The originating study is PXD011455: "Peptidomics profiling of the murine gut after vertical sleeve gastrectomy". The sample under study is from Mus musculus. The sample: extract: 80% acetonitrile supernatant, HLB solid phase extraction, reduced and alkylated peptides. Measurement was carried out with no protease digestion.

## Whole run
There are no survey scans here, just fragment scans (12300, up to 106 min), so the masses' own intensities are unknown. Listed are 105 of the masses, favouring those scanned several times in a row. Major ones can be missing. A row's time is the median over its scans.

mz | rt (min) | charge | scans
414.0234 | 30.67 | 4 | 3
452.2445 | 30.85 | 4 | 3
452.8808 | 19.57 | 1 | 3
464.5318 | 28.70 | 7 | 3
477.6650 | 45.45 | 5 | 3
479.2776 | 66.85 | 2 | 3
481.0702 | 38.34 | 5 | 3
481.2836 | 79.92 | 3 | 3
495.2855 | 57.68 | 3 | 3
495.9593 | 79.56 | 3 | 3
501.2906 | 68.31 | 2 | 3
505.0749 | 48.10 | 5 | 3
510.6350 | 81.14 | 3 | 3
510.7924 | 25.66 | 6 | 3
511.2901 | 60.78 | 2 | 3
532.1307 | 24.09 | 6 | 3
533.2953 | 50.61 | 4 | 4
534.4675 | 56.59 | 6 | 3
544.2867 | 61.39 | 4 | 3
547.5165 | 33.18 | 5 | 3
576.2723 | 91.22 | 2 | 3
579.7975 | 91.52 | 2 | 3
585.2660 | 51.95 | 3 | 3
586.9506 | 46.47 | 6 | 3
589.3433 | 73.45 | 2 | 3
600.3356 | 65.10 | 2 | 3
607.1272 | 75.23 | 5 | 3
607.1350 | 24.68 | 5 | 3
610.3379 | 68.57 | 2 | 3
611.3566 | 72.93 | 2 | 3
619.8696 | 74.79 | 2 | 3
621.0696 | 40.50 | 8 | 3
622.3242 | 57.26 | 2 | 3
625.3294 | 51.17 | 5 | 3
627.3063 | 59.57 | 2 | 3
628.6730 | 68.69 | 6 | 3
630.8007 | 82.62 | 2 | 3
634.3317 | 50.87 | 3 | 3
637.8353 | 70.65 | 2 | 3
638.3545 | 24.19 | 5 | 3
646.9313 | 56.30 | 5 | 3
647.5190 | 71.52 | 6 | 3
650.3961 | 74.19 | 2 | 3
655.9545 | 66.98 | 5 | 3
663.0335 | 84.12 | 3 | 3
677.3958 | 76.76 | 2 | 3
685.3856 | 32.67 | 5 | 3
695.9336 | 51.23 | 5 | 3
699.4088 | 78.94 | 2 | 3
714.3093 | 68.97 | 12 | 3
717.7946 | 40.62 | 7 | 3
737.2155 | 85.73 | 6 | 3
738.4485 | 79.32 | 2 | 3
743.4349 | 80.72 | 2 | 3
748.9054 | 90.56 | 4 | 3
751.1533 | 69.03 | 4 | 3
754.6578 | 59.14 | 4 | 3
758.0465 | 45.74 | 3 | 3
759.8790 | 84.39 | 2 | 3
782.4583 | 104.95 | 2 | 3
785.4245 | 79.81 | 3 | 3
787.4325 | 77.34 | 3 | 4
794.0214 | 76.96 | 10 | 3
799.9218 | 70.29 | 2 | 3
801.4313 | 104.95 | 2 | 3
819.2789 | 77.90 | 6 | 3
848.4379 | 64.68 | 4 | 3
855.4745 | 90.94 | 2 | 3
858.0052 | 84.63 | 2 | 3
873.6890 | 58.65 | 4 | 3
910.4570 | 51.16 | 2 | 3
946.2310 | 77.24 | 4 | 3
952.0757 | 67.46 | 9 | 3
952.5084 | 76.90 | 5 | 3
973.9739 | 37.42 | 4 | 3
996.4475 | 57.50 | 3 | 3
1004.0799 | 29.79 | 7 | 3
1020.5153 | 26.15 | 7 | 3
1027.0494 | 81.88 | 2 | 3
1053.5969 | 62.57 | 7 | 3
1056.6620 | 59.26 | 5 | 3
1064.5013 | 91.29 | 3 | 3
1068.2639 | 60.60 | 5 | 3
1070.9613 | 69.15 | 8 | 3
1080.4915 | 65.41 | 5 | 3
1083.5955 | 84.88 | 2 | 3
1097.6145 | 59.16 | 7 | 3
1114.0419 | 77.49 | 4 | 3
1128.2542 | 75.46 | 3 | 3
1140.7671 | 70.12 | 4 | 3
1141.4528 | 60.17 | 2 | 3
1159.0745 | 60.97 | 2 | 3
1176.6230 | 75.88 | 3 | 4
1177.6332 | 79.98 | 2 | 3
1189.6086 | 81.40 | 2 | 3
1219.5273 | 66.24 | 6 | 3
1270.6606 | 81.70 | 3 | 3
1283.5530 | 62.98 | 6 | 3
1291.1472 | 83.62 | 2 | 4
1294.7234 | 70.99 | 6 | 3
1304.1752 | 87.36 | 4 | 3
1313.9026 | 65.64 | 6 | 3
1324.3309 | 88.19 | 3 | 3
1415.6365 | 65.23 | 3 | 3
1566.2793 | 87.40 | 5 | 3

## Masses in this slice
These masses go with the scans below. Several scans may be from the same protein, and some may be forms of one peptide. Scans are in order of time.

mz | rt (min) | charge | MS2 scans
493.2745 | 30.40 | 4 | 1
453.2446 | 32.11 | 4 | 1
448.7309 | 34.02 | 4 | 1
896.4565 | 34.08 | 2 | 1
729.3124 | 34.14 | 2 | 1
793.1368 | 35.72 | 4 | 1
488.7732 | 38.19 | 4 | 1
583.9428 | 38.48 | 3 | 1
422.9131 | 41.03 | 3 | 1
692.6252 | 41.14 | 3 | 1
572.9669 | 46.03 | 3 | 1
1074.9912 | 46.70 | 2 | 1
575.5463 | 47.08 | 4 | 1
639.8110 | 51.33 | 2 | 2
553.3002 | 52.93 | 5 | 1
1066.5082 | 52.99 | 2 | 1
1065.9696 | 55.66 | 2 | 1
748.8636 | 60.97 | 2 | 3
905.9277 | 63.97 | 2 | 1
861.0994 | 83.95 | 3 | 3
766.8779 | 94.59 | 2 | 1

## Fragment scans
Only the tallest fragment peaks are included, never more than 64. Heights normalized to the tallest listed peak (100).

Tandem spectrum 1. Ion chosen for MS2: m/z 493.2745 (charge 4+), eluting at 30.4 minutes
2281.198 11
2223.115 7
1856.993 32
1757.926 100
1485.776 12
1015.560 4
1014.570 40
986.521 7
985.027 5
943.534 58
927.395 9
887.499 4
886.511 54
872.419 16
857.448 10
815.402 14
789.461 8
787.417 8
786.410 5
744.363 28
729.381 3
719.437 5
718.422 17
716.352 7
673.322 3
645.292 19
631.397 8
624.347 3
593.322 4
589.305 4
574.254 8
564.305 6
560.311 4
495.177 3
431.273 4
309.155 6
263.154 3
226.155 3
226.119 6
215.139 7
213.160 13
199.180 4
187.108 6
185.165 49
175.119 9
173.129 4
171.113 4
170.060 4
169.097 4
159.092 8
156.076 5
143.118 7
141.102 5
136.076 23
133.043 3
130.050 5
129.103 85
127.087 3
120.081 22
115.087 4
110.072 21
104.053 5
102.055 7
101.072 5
Matched peaks:
ion	m/z
y1	175.119
y3	431.273
y6	718.422
y7	789.461
y8	886.511
y9	943.534
y10	1014.570
y18	1757.926
y19	1856.993
b2	213.160
b8	786.410
b9	857.448
a2	185.165
internal PA-CO	141.102
internal VA-CO	143.118
internal PA	169.097
internal VA	171.113
internal AGP	226.119
Imm-Q	101.072
Matches:
#1 LVAGRSSDAVAGPASSLKQR (secure, 99%)

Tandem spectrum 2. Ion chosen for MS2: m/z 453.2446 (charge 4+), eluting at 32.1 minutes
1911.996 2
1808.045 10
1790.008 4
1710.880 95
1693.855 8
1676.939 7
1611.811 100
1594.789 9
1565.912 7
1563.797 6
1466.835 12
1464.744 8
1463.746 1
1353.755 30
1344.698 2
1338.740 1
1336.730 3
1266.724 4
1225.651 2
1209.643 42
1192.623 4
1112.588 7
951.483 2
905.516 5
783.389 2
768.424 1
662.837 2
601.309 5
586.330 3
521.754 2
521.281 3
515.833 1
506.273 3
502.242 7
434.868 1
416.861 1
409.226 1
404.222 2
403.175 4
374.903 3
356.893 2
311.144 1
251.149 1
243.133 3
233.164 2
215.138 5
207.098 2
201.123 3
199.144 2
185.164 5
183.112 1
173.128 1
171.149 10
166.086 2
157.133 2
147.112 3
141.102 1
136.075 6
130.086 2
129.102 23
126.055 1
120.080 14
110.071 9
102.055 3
Matched peaks:
ion	m/z
y1	166.086
y9 2+	521.281
y10	1112.588
y11	1209.643
y12 2+	662.837
y14	1611.811
y15	1710.880
b2	199.144
b5	601.309
y11-NH3	1192.623
y13-NH3	1463.746
y14-NH3	1594.789
y15-NH3	1693.855
a2	171.149
internal MRD	403.175
internal VMRD	502.242
Imm-F	120.080
Matches:
#1 VVMRDPASKRSRGFGF (probable, 90%)

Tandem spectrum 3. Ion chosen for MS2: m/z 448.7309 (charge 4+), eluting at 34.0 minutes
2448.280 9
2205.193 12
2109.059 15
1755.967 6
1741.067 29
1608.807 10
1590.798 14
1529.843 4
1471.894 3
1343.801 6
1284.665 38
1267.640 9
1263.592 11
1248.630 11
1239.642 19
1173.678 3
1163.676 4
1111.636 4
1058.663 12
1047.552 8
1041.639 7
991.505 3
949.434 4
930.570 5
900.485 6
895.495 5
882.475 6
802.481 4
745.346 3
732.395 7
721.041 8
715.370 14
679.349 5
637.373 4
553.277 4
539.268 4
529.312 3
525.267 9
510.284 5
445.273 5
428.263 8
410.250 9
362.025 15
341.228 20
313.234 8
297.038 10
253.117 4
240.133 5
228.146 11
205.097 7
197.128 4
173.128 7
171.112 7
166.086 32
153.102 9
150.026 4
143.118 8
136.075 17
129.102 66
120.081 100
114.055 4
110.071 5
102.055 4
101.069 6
Matched peaks:
ion	m/z
y1	166.086
y2	253.117
y5	525.267
y7	745.346
y9	949.434
y10 2+	539.268
y12	1263.592
b2	228.146
b3	341.228
b4	428.263
b5	529.312
b7	715.370
b9	900.485
b10	1047.552
b12	1267.640
b4-H2O	410.250
b9-H2O	882.475
b16-H2O	1608.807
a3	313.234
a12	1239.642
internal GF	205.097
Imm-E	102.055
Imm-F	120.081
Imm-Y	136.075
Matches:
#1 RALSTGEKGFGYKGSSF (secure, 99%)

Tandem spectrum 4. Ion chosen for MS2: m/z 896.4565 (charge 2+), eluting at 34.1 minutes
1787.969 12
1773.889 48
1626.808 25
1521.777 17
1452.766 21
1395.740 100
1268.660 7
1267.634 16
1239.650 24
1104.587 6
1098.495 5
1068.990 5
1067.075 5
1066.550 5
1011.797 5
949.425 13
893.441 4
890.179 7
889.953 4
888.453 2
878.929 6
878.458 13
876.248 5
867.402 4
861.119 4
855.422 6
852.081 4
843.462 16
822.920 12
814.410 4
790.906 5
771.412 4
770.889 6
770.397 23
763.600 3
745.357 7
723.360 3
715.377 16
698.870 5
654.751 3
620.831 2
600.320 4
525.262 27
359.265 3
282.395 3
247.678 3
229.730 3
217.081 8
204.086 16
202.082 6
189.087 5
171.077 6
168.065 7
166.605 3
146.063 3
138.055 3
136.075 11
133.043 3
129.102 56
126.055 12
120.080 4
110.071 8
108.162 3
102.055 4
The same neutral mass as scan 3, in a different charge state and at about the same time. Recurring here: that scan's b7, b12, y5, y7 and y9.
Matched peaks:
ion	m/z
y5	525.262
y7	745.357
y9	949.425
b7	715.377
b8	843.462
b11	1104.587
b12	1267.634
b13	1395.740
b14	1452.766
b15 2+	770.397
b16	1626.808
b15-H2O	1521.777
a12	1239.650
internal ST-H2O	171.077
internal ST	189.087
Imm-E	102.055
Imm-F	120.080
Imm-Y	136.075
Matches:
#1 RALSTGEKGFGYKGSSF (secure, 99%)

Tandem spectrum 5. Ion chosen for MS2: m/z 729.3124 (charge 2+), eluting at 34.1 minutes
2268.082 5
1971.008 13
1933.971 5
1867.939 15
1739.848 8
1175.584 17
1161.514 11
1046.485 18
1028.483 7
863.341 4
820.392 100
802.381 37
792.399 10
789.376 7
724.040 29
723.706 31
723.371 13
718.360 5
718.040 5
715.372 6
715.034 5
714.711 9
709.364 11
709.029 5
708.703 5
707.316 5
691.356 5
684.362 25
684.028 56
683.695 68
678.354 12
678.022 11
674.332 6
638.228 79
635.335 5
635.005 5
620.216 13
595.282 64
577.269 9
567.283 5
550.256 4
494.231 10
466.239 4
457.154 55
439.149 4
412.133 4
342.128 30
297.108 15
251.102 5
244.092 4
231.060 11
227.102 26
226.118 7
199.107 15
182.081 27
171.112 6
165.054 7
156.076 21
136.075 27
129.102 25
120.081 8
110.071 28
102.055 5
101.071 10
Matched peaks:
ion	m/z
y1	182.081
y2	297.108
y3	412.133
y5	638.228
y7	863.341
b4	494.231
b5	595.282
b7	820.392
b9	1046.485
b10	1161.514
y5-H2O	620.216
b5-H2O	577.269
b7-H2O	802.381
b9-H2O	1028.483
a4	466.239
a5	567.283
a7	792.399
internal TP-CO	171.112
internal TP	199.107
internal PQ	226.118
internal PE	227.102
internal DD	231.060
internal NE	244.092
internal PED	342.128
internal PEDD	457.154
Imm-Q	101.071
Imm-E	102.055
Imm-H	110.071
Imm-Y	136.075
Matches:
#1 LNEHTPQPEDDY (secure, 99%)

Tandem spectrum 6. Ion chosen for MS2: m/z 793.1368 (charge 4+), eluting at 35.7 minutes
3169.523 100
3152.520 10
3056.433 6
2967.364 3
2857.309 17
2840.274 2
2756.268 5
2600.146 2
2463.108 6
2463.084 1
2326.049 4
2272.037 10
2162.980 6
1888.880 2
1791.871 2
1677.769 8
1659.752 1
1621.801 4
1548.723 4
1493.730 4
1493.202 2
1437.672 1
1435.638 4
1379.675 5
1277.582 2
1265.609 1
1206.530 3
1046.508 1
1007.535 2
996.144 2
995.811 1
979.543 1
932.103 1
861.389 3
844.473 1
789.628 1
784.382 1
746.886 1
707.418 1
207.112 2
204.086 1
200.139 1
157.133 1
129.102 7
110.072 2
Matched peaks: none
Matches: no confident match

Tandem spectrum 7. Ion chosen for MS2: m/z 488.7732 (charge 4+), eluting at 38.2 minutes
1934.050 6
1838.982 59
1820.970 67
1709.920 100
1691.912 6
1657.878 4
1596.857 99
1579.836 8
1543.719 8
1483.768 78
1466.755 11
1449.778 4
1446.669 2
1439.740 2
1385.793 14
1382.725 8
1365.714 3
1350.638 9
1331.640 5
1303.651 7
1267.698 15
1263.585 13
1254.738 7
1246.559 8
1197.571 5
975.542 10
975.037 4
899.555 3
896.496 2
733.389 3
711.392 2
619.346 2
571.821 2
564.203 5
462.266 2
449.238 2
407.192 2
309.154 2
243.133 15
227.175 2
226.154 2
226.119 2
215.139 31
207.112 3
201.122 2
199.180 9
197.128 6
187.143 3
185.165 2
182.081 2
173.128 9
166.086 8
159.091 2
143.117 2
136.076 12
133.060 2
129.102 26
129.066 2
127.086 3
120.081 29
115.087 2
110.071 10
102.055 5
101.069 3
Matched peaks:
ion	m/z
y1	166.086
y6	711.392
y11	1267.698
y12	1382.725
y13	1483.768
y14	1596.857
y16	1838.982
b2	243.133
y13-NH3	1466.755
y13-H2O 2+	733.389
y14-NH3	1579.836
y16-H2O	1820.970
a2	215.139
internal II-CO	199.180
internal II	227.175
Imm-E	102.055
Imm-F	120.081
Matches:
#1 IEIITDRQSGKKRGFGF (secure, 99%)

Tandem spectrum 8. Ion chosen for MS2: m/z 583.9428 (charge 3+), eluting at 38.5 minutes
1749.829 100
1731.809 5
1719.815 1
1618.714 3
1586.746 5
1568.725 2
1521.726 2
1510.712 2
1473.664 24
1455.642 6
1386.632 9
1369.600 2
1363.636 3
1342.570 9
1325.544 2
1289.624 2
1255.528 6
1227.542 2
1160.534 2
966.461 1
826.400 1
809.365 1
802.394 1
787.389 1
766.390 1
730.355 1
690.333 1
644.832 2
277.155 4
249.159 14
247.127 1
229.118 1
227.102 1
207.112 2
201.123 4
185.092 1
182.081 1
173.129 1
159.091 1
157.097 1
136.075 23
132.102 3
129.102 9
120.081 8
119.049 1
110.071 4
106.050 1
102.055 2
Matched peaks:
ion	m/z
y1	132.102
y2	247.127
y9	1160.534
y11	1386.632
y12	1473.664
y13	1586.746
b2	277.155
b13	1618.714
y2-H2O	229.118
y11-NH3	1369.600
y12-H2O	1455.642
y13-H2O	1568.725
a2	249.159
Imm-E	102.055
Imm-Y	136.075
Matches:
#1 YLSPEC(+57.02)KKYYGNDL (probable, 90%)

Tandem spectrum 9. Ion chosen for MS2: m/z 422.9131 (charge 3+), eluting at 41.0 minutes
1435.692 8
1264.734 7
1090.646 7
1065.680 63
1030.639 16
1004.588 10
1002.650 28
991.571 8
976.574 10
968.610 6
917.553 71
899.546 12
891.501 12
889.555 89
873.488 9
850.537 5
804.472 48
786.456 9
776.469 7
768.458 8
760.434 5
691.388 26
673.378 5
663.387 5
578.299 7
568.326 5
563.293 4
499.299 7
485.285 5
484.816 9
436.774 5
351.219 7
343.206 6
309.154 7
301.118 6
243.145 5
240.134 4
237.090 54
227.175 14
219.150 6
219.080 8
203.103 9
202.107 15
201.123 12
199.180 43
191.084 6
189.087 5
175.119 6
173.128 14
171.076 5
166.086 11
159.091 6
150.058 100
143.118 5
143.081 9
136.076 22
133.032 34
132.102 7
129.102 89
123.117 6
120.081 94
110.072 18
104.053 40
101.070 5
Matched peaks:
ion	m/z
y1	150.058
y2	237.090
b2	227.175
b8	804.472
b9	917.553
b10	1030.639
y2-H2O	219.080
b8-H2O	786.456
b9-H2O	899.546
a2	199.180
a9	889.555
a10	1002.650
Imm-M	104.053
Imm-H	110.072
Matches:
#1 ILKHTGPGILSM (probable, 90%)

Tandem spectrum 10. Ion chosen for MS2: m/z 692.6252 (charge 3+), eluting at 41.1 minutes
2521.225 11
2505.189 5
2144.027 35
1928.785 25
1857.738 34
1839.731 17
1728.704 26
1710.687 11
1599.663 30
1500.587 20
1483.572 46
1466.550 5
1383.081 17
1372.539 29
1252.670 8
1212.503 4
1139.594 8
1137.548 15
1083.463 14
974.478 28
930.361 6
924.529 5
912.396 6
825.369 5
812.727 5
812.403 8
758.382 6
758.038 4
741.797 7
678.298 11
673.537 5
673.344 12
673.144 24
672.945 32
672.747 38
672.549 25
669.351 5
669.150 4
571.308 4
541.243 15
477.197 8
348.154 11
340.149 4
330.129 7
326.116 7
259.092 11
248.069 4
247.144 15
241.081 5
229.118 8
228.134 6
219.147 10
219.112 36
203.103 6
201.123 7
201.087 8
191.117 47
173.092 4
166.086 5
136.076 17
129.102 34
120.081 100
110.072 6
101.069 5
Matched peaks:
ion	m/z
y1	166.086
y2	326.116
y4	541.243
y5	678.298
y6	825.369
y7	912.396
y9	1083.463
y10	1212.503
y11	1372.539
y12	1500.587
y13	1599.663
y14	1728.704
y15	1857.738
y16	1928.785
b2	219.112
b3	348.154
b4	477.197
y12-NH3	1483.572
y12-H2O 2+	741.797
y14-H2O	1710.687
y15-H2O	1839.731
a2	191.117
internal AE-CO	173.092
internal AE	201.087
internal EV-CO	201.123
internal VQ	228.134
internal EV	229.118
internal EE-H2O	241.081
internal SC(+57.02)	248.069
internal EE	259.092
internal AEE	330.129
Imm-Q	101.069
Imm-H	110.072
Imm-F	120.081
Matches:
#1 FAEEVQC(+57.02)EGNSFHKSC(+57.02)F (secure, 99%)

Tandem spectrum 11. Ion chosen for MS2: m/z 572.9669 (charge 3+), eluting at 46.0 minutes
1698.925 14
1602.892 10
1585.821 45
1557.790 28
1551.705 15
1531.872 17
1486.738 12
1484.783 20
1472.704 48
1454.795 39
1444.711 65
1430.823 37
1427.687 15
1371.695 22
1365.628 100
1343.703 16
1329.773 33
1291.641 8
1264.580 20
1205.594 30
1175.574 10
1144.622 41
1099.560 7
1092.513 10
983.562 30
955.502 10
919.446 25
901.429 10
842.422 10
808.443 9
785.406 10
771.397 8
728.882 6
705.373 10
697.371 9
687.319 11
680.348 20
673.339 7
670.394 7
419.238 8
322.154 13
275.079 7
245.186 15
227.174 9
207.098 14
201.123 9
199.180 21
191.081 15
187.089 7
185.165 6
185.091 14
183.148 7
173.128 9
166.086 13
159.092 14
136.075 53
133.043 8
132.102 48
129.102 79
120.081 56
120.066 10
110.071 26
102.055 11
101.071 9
Matched peaks:
ion	m/z
y1	132.102
y2	245.186
b3	419.238
b5	680.348
b6	808.443
b8	1099.560
b11 2+	687.319
b12	1472.704
y2-H2O	227.174
a12	1444.711
internal C(+57.02)GG	275.079
Imm-Q	101.071
Imm-F	120.081
Imm-C(cam)	133.043
Imm-Y	136.075
Matches:
#1 VYRFNKYQC(+57.02)GGVLL (secure, 99%)

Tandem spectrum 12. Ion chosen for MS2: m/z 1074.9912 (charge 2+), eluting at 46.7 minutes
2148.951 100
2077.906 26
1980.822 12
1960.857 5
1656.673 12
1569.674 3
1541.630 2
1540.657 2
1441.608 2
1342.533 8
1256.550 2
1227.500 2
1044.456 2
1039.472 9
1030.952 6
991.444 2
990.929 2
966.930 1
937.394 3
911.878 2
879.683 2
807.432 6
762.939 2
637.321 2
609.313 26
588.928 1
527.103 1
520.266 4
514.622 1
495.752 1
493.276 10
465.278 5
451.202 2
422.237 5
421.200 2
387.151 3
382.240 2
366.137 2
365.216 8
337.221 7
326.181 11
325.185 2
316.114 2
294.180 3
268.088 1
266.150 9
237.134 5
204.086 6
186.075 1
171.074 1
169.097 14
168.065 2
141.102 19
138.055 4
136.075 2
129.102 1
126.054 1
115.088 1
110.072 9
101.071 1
Matched peaks:
ion	m/z
y3	326.181
y5	609.313
y10	1227.500
y11	1342.533
y12	1441.608
y13	1569.674
y17 2+	990.929
y18	2077.906
y18 2+	1039.472
b2	169.097
b3	266.150
b4	365.216
b5	493.276
b8	807.432
b14	1540.657
b17	1960.857
y18-NH3 2+	1030.952
a2	141.102
a4	337.221
a5	465.278
internal HV	237.134
internal PPV	294.180
internal PVQ	325.185
internal PWH	421.200
internal PPVQ	422.237
internal PWHV	520.266
Imm-Q	101.071
Imm-H	110.072
Matches:
#1 APPVQSQVDC(+57.02)ENSQPWHVA (secure, 99%)

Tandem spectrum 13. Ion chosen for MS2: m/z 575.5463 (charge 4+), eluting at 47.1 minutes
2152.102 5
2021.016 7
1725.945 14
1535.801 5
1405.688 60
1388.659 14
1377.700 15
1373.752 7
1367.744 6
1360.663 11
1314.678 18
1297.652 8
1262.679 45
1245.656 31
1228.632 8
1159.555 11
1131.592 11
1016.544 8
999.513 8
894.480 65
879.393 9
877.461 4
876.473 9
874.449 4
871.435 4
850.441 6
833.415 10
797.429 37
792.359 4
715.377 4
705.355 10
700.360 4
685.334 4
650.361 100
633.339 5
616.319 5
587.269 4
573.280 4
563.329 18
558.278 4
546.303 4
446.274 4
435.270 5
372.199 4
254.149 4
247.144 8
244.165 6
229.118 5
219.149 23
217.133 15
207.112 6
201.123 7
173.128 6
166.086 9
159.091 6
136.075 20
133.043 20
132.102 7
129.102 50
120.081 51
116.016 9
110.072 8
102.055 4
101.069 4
Matched peaks:
ion	m/z
y1	166.086
y3	435.270
y4	563.329
y5	650.361
y6	797.429
y7	894.480
y20	2152.102
b2	247.144
b4	446.274
b7	705.355
b9	833.415
b13	1245.656
b14	1405.688
b19	2021.016
y4-NH3	546.303
y5-NH3	633.339
y7-H2O	876.473
y7-NH3	877.461
b13-NH3	1228.632
b14-NH3	1388.659
a2	219.149
a14	1377.700
internal SQR	372.199
internal PFSQR	616.319
Imm-Q	101.069
Imm-F	120.081
Imm-C(cam)	133.043
Matches:
#1 FVKAGSDGAKIGNC(+57.02)PFSQRLF (secure, 99%)

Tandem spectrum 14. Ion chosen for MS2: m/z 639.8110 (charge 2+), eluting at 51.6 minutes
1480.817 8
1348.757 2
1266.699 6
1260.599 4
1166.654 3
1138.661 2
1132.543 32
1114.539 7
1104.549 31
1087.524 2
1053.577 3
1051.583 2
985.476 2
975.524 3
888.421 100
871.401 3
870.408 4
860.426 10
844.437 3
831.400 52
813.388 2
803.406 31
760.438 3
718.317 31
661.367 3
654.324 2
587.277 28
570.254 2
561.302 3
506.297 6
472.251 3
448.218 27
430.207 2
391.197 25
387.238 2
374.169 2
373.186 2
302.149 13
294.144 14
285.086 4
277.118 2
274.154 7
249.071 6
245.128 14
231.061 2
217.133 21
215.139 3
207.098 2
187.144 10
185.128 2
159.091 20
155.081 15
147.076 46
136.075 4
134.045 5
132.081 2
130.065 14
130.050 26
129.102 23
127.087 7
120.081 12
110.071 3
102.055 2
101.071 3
Matched peaks:
ion	m/z
y1	147.076
y2	294.144
y3	391.197
y4	448.218
y5	561.302
b4	472.251
b5	587.277
b6	718.317
b7	831.400
b8	888.421
b9	985.476
b10	1132.543
y1-NH3	130.050
y2-NH3	277.118
y3-H2O	373.186
y3-NH3	374.169
y4-H2O	430.207
b5-NH3	570.254
b7-H2O	813.388
b8-H2O	870.408
b8-NH3	871.401
b10-H2O	1114.539
a7	803.406
a8	860.426
a10	1104.549
internal GP-CO	127.087
internal GP	155.081
internal PF-CO	217.133
internal PF	245.128
internal GPF	302.149
Imm-Q	101.071
Imm-E	102.055
Imm-F	120.081
Matches:
#1 RVSEDMLGPFQ (secure, 99%)

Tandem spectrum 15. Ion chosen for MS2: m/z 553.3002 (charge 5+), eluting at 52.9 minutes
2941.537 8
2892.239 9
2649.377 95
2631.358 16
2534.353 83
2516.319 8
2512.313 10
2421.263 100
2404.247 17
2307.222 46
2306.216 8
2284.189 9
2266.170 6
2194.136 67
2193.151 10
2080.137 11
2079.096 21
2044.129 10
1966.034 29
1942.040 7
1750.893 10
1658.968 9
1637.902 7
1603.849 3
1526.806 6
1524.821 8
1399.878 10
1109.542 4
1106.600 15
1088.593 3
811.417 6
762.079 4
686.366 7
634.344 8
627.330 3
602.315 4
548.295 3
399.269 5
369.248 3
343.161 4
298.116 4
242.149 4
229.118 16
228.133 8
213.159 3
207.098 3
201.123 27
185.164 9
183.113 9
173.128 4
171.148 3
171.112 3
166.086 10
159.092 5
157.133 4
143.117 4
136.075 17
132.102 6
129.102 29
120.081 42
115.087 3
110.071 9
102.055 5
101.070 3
Matched peaks:
ion	m/z
y10	1109.542
y14	1603.849
y15	1750.893
y17	1966.034
y18	2079.096
y19	2194.136
y20	2307.222
y21	2421.263
y22	2534.353
y23	2649.377
b2	229.118
y21-NH3	2404.247
y22-H2O	2516.319
y23-H2O	2631.358
a2	201.123
internal LN	228.133
internal DLN	343.161
Imm-Q	101.070
Imm-E	102.055
Imm-H	110.071
Imm-F	120.081
Matches:
#1 LDLNLDLSKFRLPQPSSGRESPRH (probable, 90%)

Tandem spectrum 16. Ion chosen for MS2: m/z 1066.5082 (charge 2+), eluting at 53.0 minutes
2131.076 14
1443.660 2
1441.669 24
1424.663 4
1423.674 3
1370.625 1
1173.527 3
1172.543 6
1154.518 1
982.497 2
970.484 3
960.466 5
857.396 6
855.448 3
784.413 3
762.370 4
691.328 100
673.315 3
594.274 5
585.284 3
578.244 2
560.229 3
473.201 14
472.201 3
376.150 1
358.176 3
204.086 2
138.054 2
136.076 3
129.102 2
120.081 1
Matched peaks:
ion	m/z
y5	594.274
y6	691.328
y7	762.370
y9	960.466
b4	472.201
b5	585.284
b7	784.413
b8	855.448
b9	970.484
b11	1172.543
b13	1370.625
b14	1441.669
y6-H2O	673.315
b11-H2O	1154.518
b14-H2O	1423.674
b14-NH3	1424.663
internal PPY	358.176
internal PYD	376.150
internal PPYD	473.201
internal PPYDS	560.229
Imm-Y	136.076
Matches:
#1 IDENLKAADSDPTAPPYDSL (probable, 90%)

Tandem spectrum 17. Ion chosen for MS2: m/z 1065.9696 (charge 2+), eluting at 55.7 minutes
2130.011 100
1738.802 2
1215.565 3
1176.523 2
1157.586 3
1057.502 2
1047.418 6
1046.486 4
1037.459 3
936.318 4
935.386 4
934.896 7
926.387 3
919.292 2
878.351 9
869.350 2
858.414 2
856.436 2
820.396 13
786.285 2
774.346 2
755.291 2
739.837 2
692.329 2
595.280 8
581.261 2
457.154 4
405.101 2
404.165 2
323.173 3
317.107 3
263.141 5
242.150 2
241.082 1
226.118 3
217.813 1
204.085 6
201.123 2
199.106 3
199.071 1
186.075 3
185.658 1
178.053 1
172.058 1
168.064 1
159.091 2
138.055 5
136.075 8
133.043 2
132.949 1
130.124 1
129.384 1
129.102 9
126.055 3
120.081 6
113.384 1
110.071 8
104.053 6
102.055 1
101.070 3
Compared with scan 5, the neutral mass is about 673.31 Da heavier. The peaks in common include that scan's b5, b7 and b9.
Matched peaks:
ion	m/z
y2	263.141
b5	595.280
b6	692.329
b7	820.396
b9	1046.486
b10 2+	581.261
b15 2+	878.351
b16 2+	934.896
b15-H2O 2+	869.350
b16-NH3 2+	926.387
internal SND	317.107
internal PEDD	457.154
Imm-Q	101.070
Imm-E	102.055
Imm-M	104.053
Imm-H	110.071
Imm-Y	136.075
Matches:
#1 LNEHTPQPEDDYSNDLML (probable, 90%)

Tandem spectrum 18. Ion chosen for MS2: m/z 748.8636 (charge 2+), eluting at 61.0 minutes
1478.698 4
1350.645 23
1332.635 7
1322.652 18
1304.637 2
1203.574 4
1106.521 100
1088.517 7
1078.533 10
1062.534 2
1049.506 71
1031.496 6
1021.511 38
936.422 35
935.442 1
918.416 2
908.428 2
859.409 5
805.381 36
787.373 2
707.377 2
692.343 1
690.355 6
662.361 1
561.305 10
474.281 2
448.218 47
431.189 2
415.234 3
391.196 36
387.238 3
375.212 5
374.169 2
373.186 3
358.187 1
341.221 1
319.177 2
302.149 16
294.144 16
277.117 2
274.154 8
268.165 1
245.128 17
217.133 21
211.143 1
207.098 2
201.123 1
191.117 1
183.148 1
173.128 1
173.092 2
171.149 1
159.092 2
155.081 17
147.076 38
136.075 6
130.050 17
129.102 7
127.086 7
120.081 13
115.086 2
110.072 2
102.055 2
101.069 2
Relative to scan 14, the neutral mass is about 218.11 Da heavier. The peaks in common include scan 14's y1, y2, y3 and y4. Moved by the same mass: scan 14's b4 to 690.355 (b6 here), b5 to 805.381 (b7 here), b6 to 936.422 (b8 here), b7 to 1049.506 (b9 here), b8 to 1106.521 (b10 here).
Matched peaks:
ion	m/z
y1	147.076
y2	294.144
y3	391.196
y4	448.218
y6	692.343
b3	375.212
b4	474.281
b6	690.355
b7	805.381
b8	936.422
b9	1049.506
b10	1106.521
b11	1203.574
b12	1350.645
y1-NH3	130.050
y2-NH3	277.117
y3-H2O	373.186
y3-NH3	374.169
y4-NH3	431.189
b3-NH3	358.187
b7-H2O	787.373
b8-H2O	918.416
b9-H2O	1031.496
b10-H2O	1088.517
b12-H2O	1332.635
a2	191.117
a6	662.361
a8	908.428
a9	1021.511
a10	1078.533
a12	1322.652
internal GP-CO	127.086
internal GP	155.081
internal PF-CO	217.133
internal PF	245.128
internal LGP	268.165
internal GPF	302.149
internal LGPF	415.234
Imm-E	102.055
Imm-F	120.081
Matches:
#1 AFRVSEDMLGPFQ (probable, 95%)

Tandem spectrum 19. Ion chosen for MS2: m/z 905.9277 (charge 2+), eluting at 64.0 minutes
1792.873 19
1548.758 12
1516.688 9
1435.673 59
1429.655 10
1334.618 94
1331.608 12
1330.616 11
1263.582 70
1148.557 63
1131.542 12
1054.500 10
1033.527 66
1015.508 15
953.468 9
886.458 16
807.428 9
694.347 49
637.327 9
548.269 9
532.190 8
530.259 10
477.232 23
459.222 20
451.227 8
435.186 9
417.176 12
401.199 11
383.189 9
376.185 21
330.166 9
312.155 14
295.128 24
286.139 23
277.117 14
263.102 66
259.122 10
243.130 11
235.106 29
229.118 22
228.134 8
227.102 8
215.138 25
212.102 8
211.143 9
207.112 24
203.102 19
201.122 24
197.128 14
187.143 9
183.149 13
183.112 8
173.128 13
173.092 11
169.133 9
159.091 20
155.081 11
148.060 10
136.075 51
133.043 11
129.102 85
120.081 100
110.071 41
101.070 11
Matched peaks:
ion	m/z
y1	148.060
y2	295.128
y5	637.327
y6	694.347
y7	807.428
y9	1033.527
y10	1148.557
y11	1263.582
y12	1334.618
y13	1435.673
y14	1548.758
b2	263.102
b3	376.185
b4	477.232
b5	548.269
b12	1330.616
y2-H2O	277.117
y9-H2O	1015.508
b4-H2O	459.222
b5-H2O	530.259
a2	235.106
internal TA-H2O	155.081
internal TA	173.092
internal PL-CO	183.149
internal IT-CO	187.143
internal IT-H2O	197.128
internal DI-CO	201.122
internal PL	211.143
internal IT	215.138
internal EP	227.102
internal DI	229.118
internal DIT-H2O	312.155
internal DIT	330.166
internal DITA	401.199
Imm-F	120.081
Matches:
#1 FDITADDEPLGRVSFE (secure, 99%)

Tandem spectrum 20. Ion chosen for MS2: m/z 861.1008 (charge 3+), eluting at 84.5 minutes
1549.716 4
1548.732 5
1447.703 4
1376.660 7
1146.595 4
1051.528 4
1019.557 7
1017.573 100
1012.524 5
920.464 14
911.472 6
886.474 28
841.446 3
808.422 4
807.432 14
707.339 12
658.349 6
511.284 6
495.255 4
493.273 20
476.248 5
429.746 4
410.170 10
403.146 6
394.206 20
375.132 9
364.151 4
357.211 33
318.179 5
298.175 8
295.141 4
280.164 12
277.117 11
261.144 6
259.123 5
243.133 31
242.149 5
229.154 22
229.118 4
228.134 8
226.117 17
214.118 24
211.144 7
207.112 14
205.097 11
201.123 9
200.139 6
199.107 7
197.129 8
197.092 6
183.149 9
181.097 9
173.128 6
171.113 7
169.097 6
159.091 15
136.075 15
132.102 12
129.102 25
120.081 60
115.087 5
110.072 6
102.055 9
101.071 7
Matched peaks:
ion	m/z
y1	132.102
y2	261.144
y7	807.432
y9	1017.573
y10	1146.595
y12	1376.660
y13	1447.703
y14	1548.732
b2	214.118
b5	511.284
b6	658.349
b8	920.464
y2-H2O	243.133
b2-NH3	197.092
b4-H2O	394.206
b5-H2O	493.273
internal LG	171.113
internal TV-CO	173.128
internal PT-H2O	181.097
internal PL-CO	183.149
internal PT	199.107
internal TV	201.123
internal PL	211.144
internal DI	229.118
internal FE	277.117
internal PTV-H2O	280.164
internal FF	295.141
internal PTV	298.175
internal SFE	364.151
internal TADD	403.146
internal FFD	410.170
internal TVFF	495.255
internal PTVFFD	707.339
Imm-E	102.055
Imm-F	120.081
Matches:
#1 VNPTVFFDITADDEPLGRVSFEL (secure, 99%)

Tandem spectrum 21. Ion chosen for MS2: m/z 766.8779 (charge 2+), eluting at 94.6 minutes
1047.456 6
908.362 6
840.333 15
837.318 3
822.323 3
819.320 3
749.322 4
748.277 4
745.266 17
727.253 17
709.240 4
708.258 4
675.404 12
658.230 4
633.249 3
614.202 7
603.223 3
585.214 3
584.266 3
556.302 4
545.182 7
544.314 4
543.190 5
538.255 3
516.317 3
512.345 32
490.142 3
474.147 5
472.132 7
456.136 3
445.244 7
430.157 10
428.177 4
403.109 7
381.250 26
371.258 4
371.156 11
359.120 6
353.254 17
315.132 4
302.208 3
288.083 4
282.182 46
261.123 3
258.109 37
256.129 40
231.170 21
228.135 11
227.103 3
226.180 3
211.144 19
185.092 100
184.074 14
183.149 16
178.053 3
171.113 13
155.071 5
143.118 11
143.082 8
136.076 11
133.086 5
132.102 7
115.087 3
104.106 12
Matched peaks:
ion	m/z
y1	132.102
y2	231.170
y3	302.208
y5	512.345
y6	675.404
b2	185.092
b3	256.129
b4	371.156
b5	428.177
b7	658.230
b8	745.266
b8-H2O	727.253
b9-H2O	840.333
a3	228.135
internal AA-CO	115.087
internal AA	143.082
internal AV-CO	143.118
internal AV	171.113
internal PI-CO	183.149
internal PI	211.144
internal AAD	258.109
internal YP	261.123
internal PIA	282.182
internal DGD	288.083
internal AADG	315.132
internal ADGD	359.120
internal PIAV	381.250
internal DGDD	403.109
internal YPIA	445.244
Imm-Y	136.076
Matches:
#1 (+42.01)-AAADGDDSLYPIAVL (secure, 99%)

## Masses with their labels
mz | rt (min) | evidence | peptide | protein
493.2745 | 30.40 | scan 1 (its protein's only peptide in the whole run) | LVAGRSSDAVAGPASSLKQR | Col6a3 (rests on one peptide)
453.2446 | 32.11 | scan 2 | VVMRDPASKRSRGFGF | Hnrnpa2b1
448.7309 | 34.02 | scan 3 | RALSTGEKGFGYKGSSF | Ppia
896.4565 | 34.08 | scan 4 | RALSTGEKGFGYKGSSF | Ppia
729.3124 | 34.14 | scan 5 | LNEHTPQPEDDY | Klk1b4 (or a close relative)
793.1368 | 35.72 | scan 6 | no label | -
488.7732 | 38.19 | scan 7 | IEIITDRQSGKKRGFGF | Hnrnpa2b1
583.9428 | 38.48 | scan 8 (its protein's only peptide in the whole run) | YLSPEC(+57.02)KKYYGNDL | Scgb2b26 (rests on one peptide)
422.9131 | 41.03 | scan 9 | ILKHTGPGILSM | Ppia (or a close relative)
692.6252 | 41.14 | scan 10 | FAEEVQC(+57.02)EGNSFHKSC(+57.02)F | Csrp1
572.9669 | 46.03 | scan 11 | VYRFNKYQC(+57.02)GGVLL | Klk1b4
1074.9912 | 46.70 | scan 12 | APPVQSQVDC(+57.02)ENSQPWHVA | Klk1b4
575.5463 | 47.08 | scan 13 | FVKAGSDGAKIGNC(+57.02)PFSQRLF | Clic1
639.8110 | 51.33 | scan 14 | RVSEDMLGPFQ | Muc5ac
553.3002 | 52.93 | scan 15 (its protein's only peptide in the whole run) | LDLNLDLSKFRLPQPSSGRESPRH | Ndufv3 (rests on one peptide)
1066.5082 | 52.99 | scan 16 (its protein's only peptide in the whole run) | IDENLKAADSDPTAPPYDSL | Cdh1 (rests on one peptide)
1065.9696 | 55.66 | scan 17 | LNEHTPQPEDDYSNDLML | Klk1b4 (or a close relative)
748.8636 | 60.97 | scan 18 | AFRVSEDMLGPFQ | Muc5ac
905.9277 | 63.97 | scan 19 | FDITADDEPLGRVSFE | Ppia
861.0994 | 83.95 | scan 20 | VNPTVFFDITADDEPLGRVSFEL | Ppia
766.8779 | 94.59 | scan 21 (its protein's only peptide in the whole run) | (+42.01)-AAADGDDSLYPIAVL | Ppp2r1a (rests on one peptide)

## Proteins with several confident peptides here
- Scans 2 and 7: 2 peptides of Heterogeneous nuclear ribonucleoproteins A2/B1 (Hnrnpa2b1, O88569). These scans cover residues 51-66 and 141-157 of its 353 residues.
- Scans 3, 4, 9, 19 and 20: 4 peptides of Peptidyl-prolyl cis-trans isomerase A (Ppia, P17742). These scans cover residues 2-24, 37-53 and 89-100 of its 164 residues. 1 of the peptides could also come from a close relative.
- Scans 5, 11, 12 and 17: 4 peptides of Kallikrein 1-related peptidase-like b4 (Klk1b4, P00757). These scans cover residues 18-50 and 101-118 of its 256 residues. 2 of the peptides could also come from a close relative.
- Scans 14 and 18: 2 peptides of Mucin-2 (Muc5ac, E9QAQ8). These scans cover residues 3443-3455 of its 3455 residues.